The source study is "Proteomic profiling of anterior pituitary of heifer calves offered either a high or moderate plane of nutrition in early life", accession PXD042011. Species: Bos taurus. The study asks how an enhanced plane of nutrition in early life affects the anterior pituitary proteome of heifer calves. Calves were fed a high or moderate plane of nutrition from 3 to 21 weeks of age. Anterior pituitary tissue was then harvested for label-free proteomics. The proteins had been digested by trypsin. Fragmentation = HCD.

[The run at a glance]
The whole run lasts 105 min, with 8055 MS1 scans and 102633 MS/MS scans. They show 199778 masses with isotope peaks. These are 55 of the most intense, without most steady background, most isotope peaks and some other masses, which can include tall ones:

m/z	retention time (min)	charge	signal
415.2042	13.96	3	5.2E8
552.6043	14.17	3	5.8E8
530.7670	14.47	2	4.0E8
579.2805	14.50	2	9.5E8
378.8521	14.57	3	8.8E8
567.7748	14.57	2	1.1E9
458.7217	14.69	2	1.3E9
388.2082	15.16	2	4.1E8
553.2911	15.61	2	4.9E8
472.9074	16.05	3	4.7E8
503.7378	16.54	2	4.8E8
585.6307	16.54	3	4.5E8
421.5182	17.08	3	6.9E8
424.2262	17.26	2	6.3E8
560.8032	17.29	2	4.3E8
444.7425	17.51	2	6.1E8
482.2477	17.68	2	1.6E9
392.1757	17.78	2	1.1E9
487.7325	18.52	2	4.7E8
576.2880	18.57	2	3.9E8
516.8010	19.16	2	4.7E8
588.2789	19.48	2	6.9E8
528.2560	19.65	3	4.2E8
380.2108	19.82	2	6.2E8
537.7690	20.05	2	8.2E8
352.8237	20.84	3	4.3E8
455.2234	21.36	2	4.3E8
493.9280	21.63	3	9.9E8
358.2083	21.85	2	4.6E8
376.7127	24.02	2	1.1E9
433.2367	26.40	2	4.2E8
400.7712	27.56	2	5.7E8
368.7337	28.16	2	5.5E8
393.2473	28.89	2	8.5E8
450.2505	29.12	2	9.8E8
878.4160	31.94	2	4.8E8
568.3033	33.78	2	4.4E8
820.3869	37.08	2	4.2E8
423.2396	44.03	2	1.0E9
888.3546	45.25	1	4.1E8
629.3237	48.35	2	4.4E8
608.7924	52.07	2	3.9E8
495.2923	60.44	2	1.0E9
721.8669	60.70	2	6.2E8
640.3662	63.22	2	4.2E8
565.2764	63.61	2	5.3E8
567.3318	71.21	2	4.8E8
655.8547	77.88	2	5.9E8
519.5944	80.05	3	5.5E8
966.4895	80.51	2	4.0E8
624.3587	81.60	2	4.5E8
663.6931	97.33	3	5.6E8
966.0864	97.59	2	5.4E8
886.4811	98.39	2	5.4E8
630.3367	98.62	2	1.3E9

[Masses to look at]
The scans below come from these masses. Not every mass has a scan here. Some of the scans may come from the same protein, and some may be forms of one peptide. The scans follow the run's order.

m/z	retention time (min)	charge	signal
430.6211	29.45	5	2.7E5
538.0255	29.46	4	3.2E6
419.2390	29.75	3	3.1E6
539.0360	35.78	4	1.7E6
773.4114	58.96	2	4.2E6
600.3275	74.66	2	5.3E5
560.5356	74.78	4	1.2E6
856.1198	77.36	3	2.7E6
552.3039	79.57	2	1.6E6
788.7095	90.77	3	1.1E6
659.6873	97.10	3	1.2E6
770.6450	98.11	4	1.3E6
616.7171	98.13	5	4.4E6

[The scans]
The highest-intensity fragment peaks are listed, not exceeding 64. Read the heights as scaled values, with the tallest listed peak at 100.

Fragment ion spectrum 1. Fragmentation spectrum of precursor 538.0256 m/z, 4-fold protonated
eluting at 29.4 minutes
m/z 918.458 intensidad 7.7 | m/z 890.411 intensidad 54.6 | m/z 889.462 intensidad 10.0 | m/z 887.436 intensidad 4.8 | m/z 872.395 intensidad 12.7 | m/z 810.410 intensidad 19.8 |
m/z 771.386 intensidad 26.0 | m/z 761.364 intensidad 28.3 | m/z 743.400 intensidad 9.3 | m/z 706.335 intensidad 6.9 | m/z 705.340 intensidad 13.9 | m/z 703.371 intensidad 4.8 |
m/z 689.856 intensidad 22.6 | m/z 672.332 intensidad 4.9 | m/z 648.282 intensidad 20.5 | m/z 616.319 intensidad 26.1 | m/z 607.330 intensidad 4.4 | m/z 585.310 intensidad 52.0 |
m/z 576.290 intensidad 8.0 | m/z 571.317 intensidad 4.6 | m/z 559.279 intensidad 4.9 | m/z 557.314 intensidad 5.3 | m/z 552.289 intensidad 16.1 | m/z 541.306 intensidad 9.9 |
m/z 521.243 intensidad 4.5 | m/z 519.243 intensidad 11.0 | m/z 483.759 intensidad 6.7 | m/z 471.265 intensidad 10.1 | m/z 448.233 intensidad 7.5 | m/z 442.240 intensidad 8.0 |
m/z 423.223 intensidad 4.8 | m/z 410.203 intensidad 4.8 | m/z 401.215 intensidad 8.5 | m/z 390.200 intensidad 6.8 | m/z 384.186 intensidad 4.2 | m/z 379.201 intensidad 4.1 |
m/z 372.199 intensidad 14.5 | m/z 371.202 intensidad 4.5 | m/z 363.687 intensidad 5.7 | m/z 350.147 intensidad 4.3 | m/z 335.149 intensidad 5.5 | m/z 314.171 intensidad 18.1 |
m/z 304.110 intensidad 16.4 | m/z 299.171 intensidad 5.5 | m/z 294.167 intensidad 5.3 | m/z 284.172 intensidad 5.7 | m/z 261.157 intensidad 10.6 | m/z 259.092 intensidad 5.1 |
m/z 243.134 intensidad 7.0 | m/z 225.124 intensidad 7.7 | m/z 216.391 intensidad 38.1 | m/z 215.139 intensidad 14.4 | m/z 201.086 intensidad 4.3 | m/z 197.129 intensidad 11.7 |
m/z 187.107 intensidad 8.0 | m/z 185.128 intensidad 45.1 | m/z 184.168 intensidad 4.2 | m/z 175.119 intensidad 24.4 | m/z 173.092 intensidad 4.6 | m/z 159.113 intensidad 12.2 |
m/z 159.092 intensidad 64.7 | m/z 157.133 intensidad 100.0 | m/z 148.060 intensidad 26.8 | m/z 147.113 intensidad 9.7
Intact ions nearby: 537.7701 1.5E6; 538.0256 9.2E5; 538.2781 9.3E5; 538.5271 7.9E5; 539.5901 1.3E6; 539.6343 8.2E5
Ranking: {"SRLNNWFQHRPPGASPER": 0.99}
Fragment annotation:
175.119 y1
401.215 y3
559.279 y5
810.410 y8
483.759 y9++
552.289 y10++
616.319 y11++
689.856 y12++
471.265 b4
585.310 b5
771.386 b6
918.458 b7
384.186 y3-NH3
557.314 a5
743.400 a6
410.203 int PPGAS
159.092 immonium W
Further peaks fit a co-eluting peptide: AIEIEEENK/2 at m/z 537.77, with y1 147.113, b2 185.128, y2 261.157, b3 314.171, y3 390.200, y4 519.243, y5 648.282, y6 761.364, y7 890.411

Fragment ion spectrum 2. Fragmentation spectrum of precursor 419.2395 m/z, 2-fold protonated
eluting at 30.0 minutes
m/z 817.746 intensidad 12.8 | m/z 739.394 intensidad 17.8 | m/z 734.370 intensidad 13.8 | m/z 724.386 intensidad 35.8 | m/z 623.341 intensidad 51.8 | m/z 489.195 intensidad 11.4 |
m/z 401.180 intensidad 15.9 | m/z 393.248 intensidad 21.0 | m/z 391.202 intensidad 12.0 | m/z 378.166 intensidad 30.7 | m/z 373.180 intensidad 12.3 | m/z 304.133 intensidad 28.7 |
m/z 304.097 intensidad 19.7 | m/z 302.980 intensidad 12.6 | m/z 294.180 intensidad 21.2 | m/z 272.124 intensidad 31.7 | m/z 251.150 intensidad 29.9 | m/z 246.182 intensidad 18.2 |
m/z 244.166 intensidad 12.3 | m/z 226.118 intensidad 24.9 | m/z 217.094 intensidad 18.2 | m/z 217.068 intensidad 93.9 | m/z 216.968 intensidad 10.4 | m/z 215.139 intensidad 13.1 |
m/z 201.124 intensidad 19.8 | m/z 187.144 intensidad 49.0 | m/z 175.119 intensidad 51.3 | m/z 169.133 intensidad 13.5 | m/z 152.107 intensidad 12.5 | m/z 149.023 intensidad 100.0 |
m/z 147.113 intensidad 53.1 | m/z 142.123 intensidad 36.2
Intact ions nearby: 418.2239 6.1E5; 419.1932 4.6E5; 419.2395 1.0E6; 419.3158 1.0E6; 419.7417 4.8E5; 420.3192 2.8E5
Ranking: {"LTTEFVK": 0.80, "another sequence or form": 0.20}
Fragment annotation:
147.113 y1
246.182 y2
393.248 y3
623.341 y5
724.386 y6
215.139 b2
187.144 a2
378.166 int TEF

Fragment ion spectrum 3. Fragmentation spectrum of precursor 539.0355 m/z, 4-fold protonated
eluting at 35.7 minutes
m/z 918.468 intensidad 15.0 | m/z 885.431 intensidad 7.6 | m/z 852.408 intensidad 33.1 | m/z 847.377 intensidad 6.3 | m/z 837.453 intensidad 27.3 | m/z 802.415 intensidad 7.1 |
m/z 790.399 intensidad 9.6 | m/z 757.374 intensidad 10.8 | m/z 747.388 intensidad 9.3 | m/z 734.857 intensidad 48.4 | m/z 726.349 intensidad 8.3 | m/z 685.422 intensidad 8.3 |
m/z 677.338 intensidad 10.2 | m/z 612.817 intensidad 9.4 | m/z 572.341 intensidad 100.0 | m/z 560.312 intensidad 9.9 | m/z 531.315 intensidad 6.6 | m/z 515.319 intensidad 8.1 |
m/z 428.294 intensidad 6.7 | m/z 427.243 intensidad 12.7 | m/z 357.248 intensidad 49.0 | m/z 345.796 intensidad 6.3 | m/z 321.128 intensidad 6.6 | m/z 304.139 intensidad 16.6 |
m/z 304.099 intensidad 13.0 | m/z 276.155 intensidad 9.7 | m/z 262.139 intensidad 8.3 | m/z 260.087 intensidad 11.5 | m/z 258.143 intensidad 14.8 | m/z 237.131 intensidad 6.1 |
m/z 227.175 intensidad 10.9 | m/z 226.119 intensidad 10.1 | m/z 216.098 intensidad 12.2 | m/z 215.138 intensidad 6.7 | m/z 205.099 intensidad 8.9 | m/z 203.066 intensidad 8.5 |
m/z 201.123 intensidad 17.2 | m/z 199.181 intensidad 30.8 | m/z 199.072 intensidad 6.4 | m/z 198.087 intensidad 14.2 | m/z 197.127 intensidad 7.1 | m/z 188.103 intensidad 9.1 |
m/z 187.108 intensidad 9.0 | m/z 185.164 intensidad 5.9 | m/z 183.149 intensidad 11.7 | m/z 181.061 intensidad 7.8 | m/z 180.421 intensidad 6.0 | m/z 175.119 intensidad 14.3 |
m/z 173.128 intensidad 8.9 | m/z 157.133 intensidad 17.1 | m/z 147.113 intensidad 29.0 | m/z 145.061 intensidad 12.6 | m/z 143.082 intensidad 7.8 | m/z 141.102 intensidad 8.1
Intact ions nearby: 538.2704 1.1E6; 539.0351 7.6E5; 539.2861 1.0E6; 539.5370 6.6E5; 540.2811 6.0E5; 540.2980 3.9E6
Ranking: {"RRKPDEVLDDEDIGSAPLK": 0.90}
Fragment annotation:
147.113 y1
357.248 y3
428.294 y4
515.319 y5
572.341 y6
685.422 y7
612.817 b10++
677.338 b11++
734.857 b12++
726.349 b12-NH3++
198.087 int GSA-H2O
216.098 int GSA
258.143 int IGS

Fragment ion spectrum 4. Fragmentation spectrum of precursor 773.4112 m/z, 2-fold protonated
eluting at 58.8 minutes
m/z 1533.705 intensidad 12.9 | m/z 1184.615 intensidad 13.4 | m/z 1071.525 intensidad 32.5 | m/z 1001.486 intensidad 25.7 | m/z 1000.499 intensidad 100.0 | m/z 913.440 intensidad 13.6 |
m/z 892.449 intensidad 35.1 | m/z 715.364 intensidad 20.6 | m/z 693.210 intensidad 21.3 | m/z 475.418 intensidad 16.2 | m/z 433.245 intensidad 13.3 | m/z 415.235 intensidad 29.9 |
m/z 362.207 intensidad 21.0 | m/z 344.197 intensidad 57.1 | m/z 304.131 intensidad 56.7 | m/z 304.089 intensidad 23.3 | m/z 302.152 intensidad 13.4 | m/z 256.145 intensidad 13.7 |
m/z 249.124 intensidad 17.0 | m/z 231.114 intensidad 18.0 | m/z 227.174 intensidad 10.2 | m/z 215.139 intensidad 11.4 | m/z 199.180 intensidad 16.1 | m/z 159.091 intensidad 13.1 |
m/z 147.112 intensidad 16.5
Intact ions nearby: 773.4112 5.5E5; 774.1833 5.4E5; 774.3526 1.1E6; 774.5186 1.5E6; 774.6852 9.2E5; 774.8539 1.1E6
Ranking: {"FTLLAPTSPGDTTPK": 0.90}
Fragment annotation:
147.112 y1
715.364 y7
1000.499 y10
1071.525 y11
1184.615 y12
249.124 b2
362.207 b3
231.114 b2-H2O
344.197 b3-H2O
199.180 int LL-CO
215.139 int TL
227.174 int LL

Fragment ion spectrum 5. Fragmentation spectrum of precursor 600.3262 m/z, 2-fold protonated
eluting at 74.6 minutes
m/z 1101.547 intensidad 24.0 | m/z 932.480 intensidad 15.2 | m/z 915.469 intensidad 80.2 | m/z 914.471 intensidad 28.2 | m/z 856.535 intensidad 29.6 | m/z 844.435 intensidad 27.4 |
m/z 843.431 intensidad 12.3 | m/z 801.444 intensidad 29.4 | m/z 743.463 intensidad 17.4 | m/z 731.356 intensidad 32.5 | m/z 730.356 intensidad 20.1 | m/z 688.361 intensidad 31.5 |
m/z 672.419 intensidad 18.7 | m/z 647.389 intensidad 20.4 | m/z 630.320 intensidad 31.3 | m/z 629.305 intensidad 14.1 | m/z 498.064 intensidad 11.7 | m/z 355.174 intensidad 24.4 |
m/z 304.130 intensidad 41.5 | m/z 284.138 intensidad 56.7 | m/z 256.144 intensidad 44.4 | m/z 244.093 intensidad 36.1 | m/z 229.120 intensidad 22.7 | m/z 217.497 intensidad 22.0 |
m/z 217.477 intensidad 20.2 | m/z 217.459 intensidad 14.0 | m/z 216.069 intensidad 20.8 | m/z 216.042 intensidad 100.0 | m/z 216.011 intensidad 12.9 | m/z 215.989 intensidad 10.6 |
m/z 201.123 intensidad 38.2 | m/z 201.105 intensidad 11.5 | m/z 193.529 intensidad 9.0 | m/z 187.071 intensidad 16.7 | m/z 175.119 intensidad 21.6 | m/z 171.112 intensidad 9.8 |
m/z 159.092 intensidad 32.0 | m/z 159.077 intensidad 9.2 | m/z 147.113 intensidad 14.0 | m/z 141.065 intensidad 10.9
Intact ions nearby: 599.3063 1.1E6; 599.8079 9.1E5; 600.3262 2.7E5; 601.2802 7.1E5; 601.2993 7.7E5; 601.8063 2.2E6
Ranking: {"LGPMLDVLADR": 0.90}
Fragment annotation:
175.119 y1
688.361 y6
801.444 y7
932.480 y8
171.112 b2
914.471 y8-H2O

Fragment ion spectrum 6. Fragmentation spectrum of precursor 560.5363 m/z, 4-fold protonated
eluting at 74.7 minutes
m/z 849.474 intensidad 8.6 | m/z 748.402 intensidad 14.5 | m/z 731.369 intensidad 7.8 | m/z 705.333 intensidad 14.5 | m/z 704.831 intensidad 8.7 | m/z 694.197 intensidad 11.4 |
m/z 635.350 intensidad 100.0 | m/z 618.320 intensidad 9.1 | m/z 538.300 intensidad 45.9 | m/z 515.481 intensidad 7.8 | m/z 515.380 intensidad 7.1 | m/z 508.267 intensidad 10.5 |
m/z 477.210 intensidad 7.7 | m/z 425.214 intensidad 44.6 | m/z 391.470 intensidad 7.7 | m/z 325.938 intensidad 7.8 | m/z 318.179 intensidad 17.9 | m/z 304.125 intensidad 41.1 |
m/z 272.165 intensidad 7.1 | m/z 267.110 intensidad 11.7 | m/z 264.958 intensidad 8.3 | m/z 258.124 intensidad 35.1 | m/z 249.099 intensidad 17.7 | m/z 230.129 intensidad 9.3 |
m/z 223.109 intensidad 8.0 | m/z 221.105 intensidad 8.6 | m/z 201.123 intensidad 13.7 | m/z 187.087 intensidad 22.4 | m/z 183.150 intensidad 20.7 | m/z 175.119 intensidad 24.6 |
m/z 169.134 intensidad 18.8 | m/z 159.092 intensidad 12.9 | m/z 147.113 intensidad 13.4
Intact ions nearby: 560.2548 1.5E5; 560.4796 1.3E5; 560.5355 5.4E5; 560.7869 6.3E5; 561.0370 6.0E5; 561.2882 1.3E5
Ranking: {"AWFSWLHHSQAGPVPLSYR": 0.90}
Fragment annotation:
175.119 y1
425.214 y3
538.300 y4
635.350 y5
318.179 y5++
258.124 b2
704.831 b12++
618.320 y5-NH3
230.129 a2
201.123 int LS
159.092 immonium W
705.333 b12++ M+1

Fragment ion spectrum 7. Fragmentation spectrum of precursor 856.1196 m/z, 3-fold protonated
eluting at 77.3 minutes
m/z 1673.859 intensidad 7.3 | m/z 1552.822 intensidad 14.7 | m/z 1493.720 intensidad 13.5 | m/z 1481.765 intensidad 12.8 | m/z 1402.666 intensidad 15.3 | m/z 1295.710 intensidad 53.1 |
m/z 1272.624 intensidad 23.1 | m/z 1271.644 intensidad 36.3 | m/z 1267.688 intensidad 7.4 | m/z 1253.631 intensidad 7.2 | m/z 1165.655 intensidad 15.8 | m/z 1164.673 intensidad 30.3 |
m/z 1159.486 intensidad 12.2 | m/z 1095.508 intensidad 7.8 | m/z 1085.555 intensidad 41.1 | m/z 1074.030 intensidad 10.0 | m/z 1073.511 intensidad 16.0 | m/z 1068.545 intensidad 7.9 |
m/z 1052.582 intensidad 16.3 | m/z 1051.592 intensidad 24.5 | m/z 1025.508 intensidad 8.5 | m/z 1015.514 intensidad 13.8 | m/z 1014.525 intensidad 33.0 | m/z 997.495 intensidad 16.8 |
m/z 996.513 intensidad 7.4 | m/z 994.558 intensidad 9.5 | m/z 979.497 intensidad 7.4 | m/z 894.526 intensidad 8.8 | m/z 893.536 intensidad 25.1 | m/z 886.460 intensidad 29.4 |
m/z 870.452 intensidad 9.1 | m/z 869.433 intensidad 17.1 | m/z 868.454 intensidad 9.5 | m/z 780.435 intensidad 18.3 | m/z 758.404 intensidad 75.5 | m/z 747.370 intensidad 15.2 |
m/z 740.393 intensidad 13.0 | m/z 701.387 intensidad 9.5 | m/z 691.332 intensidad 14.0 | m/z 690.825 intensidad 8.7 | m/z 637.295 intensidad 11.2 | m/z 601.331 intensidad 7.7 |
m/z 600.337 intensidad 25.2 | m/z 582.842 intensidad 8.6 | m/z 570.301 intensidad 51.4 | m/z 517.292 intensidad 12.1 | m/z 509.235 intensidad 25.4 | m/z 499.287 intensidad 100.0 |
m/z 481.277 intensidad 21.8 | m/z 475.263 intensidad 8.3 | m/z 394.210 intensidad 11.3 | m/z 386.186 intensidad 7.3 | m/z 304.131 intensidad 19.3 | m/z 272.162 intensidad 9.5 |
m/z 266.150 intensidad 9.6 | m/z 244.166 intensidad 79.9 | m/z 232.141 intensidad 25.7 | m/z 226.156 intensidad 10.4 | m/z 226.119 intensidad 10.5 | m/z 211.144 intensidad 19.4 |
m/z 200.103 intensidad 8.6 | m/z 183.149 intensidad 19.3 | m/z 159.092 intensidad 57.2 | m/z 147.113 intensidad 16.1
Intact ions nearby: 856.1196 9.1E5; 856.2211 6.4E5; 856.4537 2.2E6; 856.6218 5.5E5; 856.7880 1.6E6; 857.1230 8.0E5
Ranking: {"TRSPQPLLTGLMWAQQGTTPGTPK": 0.99}
Fragment annotation:
147.113 y1
244.166 y2
499.287 y5
600.337 y6
701.387 y7
758.404 y8
886.460 y9
1014.525 y10
1085.555 y11
1271.644 y12
1402.666 y13
1673.859 y16
570.301 b5
780.435 b7
893.536 b8
994.558 b9
1051.592 b10
1164.673 b11
582.842 b11++
1295.710 b12
1481.765 b13
1552.822 b14
226.156 y2-H2O
481.277 y5-H2O
740.393 y8-H2O
868.454 y9-H2O
869.433 y9-NH3
996.513 y10-H2O
997.495 y10-NH3
1068.545 y11-NH3
1253.631 y12-H2O
517.292 b10-H2O++
183.149 int PL-CO
200.103 int AQ
211.144 int PL
226.119 int PQ
272.162 int LTG
159.092 immonium W

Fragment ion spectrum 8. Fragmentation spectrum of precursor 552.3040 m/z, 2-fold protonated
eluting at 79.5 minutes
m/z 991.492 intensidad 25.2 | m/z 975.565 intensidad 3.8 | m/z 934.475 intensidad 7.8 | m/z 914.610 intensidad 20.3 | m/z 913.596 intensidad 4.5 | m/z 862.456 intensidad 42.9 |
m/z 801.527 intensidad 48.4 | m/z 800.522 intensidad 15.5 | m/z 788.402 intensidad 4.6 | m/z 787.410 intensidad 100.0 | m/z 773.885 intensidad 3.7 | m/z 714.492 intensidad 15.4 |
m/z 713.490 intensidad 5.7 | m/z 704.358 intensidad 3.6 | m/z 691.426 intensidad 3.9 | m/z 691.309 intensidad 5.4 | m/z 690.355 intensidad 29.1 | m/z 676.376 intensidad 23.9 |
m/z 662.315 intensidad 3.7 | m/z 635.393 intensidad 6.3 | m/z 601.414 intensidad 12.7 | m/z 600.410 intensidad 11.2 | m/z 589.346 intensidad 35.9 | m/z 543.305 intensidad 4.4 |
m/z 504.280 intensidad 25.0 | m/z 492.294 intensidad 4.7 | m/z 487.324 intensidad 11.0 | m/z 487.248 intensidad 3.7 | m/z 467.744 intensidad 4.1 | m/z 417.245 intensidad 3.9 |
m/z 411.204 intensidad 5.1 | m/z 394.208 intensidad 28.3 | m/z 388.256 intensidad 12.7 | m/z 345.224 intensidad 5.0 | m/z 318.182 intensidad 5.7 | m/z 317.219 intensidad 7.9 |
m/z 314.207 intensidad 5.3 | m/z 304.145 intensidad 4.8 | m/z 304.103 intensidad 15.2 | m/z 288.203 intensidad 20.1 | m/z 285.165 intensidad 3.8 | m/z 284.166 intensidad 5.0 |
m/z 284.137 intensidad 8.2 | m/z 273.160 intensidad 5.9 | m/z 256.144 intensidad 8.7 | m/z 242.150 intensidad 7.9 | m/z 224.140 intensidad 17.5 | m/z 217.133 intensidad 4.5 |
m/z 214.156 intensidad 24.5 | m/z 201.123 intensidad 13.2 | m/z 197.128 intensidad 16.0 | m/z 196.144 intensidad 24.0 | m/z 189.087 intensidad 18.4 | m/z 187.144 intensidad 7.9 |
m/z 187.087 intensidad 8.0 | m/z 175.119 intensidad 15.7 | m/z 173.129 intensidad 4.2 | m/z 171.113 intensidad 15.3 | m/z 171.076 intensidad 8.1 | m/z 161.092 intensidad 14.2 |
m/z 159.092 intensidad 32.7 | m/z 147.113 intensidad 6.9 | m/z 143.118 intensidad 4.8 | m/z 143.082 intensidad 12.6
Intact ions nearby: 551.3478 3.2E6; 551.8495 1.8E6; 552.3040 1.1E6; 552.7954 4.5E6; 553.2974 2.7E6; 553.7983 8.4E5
Ranking: {"QLWSPFGLR": 0.99}
Fragment annotation:
175.119 y1
288.203 y2
345.224 y3
492.294 y4
589.346 y5
676.376 y6
862.456 y7
242.150 b2
224.140 b2-H2O
411.204 b3-NH3
214.156 a2
318.182 int FGL
159.092 immonium W

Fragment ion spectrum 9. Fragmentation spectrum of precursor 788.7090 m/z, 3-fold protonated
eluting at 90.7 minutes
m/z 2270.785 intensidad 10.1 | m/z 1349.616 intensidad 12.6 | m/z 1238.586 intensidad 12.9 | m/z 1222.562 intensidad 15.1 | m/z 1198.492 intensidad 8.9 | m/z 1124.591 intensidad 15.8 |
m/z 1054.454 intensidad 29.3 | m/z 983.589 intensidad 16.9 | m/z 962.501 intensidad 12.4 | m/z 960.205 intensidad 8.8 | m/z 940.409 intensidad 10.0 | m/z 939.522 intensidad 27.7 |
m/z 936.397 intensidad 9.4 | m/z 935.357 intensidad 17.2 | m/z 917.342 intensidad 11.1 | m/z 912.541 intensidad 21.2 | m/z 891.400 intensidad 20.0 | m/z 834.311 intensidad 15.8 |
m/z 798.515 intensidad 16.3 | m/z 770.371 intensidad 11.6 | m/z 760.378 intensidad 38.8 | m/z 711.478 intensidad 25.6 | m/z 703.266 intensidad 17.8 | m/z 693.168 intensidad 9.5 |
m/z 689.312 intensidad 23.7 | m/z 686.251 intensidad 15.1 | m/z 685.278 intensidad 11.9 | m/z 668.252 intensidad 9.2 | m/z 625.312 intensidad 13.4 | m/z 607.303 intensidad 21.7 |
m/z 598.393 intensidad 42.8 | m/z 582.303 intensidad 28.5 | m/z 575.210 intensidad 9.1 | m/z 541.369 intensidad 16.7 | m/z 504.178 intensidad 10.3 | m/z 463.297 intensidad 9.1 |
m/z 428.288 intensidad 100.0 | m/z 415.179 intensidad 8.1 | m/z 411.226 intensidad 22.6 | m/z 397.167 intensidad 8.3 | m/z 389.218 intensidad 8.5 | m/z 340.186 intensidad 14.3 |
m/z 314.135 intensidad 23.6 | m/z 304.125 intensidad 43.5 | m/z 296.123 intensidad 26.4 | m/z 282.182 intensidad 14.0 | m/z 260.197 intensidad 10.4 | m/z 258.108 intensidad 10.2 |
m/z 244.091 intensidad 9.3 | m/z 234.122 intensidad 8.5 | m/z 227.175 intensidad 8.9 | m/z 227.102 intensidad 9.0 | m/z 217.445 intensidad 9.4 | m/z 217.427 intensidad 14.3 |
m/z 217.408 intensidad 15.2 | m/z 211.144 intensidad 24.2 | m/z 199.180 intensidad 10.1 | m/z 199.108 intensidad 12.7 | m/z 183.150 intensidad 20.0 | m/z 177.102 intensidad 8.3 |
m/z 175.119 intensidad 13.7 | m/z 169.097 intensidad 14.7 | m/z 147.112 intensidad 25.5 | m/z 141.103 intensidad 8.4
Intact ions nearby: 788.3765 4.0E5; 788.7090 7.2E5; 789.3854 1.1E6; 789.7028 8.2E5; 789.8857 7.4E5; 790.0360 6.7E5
Ranking: {"QDMEQAMTPSEMANSLGLPALK via the M+2 peak": 0.99}
Fragment annotation:
147.112 y1
260.197 y2
428.288 y4
541.369 y5
598.393 y6
711.478 y7
798.515 y8
912.541 y9
983.589 y10
244.091 b2
504.178 b4
703.266 b6
834.311 b7
935.357 b8
686.251 b6-NH3
917.342 b8-H2O
282.182 int LPA
296.123 int PSE-H2O
314.135 int PSE
415.179 int TPSE

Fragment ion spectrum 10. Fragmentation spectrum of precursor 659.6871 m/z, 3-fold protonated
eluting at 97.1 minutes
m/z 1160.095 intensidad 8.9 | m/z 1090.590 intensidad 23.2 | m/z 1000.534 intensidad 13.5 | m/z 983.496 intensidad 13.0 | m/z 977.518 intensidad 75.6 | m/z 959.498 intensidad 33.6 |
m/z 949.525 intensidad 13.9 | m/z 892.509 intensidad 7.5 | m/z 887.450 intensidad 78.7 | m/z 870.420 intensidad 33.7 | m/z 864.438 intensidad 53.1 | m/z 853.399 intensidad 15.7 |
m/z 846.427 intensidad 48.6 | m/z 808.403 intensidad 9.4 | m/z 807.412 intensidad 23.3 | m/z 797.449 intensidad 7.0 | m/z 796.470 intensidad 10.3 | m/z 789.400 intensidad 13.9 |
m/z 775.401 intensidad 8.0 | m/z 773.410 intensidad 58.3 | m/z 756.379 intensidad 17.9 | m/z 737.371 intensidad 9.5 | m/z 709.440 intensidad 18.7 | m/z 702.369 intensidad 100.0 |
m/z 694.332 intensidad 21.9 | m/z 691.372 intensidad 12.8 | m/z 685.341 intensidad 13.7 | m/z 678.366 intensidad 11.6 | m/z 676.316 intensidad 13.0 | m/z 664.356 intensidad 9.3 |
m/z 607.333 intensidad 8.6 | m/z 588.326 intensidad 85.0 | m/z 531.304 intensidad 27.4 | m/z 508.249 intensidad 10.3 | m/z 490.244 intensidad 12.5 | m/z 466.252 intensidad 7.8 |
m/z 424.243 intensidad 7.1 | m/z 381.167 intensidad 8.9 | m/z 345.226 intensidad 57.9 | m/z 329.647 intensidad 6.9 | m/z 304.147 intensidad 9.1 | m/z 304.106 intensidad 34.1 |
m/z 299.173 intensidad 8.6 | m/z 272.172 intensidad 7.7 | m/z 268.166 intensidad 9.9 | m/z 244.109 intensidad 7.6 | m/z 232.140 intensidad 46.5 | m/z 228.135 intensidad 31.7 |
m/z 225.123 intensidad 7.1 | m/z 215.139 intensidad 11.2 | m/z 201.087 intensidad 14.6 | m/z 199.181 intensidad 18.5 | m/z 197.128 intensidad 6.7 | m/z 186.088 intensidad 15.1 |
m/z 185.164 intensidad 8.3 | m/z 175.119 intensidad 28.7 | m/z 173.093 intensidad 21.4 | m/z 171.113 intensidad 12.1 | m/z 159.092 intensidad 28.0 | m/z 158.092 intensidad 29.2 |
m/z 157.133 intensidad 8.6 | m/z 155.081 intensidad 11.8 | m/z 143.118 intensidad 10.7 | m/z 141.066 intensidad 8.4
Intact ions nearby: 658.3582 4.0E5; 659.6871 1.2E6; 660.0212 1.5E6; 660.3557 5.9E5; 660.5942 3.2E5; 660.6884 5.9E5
Ranking: {"EAIGHWLGLLNANGWIGR": 0.99}
Fragment annotation:
175.119 y1
232.140 y2
345.226 y3
531.304 y4
588.326 y5
702.369 y6
773.410 y7
887.450 y8
1000.534 y9
201.087 b2
508.249 b5
694.332 b6
807.412 b7
864.438 b8
977.518 b9
158.092 y1-NH3
685.341 y6-NH3
756.379 y7-NH3
870.420 y8-NH3
490.244 b5-H2O
676.316 b6-H2O
789.400 b7-H2O
846.427 b8-H2O
808.403 b15-NH3++
173.093 a2
949.525 a9
143.118 int IG-CO
171.113 int IG
186.088 int NA
228.135 int LN
244.109 int GW
299.173 int LNA
381.167 int GHW
159.092 immonium W

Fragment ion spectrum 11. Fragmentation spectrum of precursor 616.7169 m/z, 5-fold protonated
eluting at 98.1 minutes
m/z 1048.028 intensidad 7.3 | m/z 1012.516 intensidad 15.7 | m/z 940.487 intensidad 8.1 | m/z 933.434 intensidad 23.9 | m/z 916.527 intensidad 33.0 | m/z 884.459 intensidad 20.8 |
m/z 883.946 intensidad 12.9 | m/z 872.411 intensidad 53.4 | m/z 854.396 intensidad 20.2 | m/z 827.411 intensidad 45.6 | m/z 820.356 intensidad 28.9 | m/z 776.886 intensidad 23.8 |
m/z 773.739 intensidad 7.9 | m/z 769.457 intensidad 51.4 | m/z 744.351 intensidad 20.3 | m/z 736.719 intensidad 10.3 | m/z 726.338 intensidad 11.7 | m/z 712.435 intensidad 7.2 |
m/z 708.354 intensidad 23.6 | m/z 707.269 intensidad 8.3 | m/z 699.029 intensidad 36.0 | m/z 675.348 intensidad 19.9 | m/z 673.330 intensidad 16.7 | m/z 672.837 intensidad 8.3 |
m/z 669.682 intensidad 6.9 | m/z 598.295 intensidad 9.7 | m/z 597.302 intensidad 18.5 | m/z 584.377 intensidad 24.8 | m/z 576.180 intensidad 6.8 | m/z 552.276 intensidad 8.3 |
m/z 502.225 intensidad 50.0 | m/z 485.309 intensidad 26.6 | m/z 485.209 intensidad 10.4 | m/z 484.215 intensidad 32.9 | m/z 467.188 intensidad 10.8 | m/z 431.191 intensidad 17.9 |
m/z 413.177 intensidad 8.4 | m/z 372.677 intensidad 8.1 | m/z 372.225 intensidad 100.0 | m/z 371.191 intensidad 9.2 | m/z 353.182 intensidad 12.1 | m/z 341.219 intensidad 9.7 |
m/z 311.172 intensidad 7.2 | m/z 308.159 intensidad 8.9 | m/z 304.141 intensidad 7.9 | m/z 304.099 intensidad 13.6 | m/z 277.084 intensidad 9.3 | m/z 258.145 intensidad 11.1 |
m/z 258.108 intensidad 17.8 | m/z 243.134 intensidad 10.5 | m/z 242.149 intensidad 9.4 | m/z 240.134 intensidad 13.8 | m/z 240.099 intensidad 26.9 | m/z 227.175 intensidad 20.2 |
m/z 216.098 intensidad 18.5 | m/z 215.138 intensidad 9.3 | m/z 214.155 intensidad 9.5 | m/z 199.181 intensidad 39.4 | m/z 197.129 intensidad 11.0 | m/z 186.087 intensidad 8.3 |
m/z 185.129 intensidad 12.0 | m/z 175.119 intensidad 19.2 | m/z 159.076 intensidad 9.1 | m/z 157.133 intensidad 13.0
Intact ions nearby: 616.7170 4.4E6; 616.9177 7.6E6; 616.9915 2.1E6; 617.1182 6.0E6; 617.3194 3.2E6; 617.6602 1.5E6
Ranking: {"TGGSQALEQLAGSLLTHALESHAEAFRER": 0.99}
Fragment annotation:
175.119 y1
672.837 y11++
708.354 y12++
776.886 y13++
827.411 y14++
883.946 y15++
940.487 y16++
1012.516 y18++
675.348 y18+++
1048.028 y19++
699.029 y19+++
736.719 y20+++
159.076 b2
216.098 b3
431.191 b5
502.225 b6
744.351 b8
872.411 b9
413.177 b5-H2O
484.215 b6-H2O
597.302 b7-H2O
726.338 b8-H2O
854.396 b9-H2O
157.133 int AL-CO
185.129 int AL
197.129 int LT-H2O
199.181 int LL-CO
214.155 int QL-CO
215.138 int LT
227.175 int LL
240.099 int EQ-H2O
240.134 int GSL-H2O
242.149 int QL
243.134 int LE
258.108 int EQ
258.145 int GSL
353.182 int LEQ-H2O
371.191 int LEQ

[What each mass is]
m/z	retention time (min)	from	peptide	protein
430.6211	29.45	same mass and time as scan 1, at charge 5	SRLNNWFQHRPPGASPER	MOGS
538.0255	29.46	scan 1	SRLNNWFQHRPPGASPER	MOGS
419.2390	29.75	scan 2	LTTEFVK (uncertain)	MOGS, if the peptide is right
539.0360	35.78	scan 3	RRKPDEVLDDEDIGSAPLK	BSG
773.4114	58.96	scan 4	FTLLAPTSPGDTTPK	MOGS
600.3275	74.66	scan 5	LGPMLDVLADR	MOGS
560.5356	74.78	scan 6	AWFSWLHHSQAGPVPLSYR	MOGS
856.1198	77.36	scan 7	TRSPQPLLTGLMWAQQGTTPGTPK	MOGS
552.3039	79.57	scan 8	QLWSPFGLR	MOGS
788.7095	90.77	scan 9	QDMEQAMTPSEMANSLGLPALK via the M+2 peak	ARL1
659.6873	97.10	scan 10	EAIGHWLGLLNANGWIGR	MOGS
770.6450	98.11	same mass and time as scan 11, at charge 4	TGGSQALEQLAGSLLTHALESHAEAFRER	MOGS
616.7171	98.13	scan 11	TGGSQALEQLAGSLLTHALESHAEAFRER	MOGS

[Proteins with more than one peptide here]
- Scans 1, 4, 5, 6, 7, 8, 10 and 11: 8 peptides of Mannosyl-oligosaccharide glucosidase (MOGS, A0A3Q1M9D9). These scans cover residues 109-132, 242-256, 279-296, 345-373, 471-488, 545-563, 711-721 and 723-731 of its 839 residues. Scan 2 may belong here too.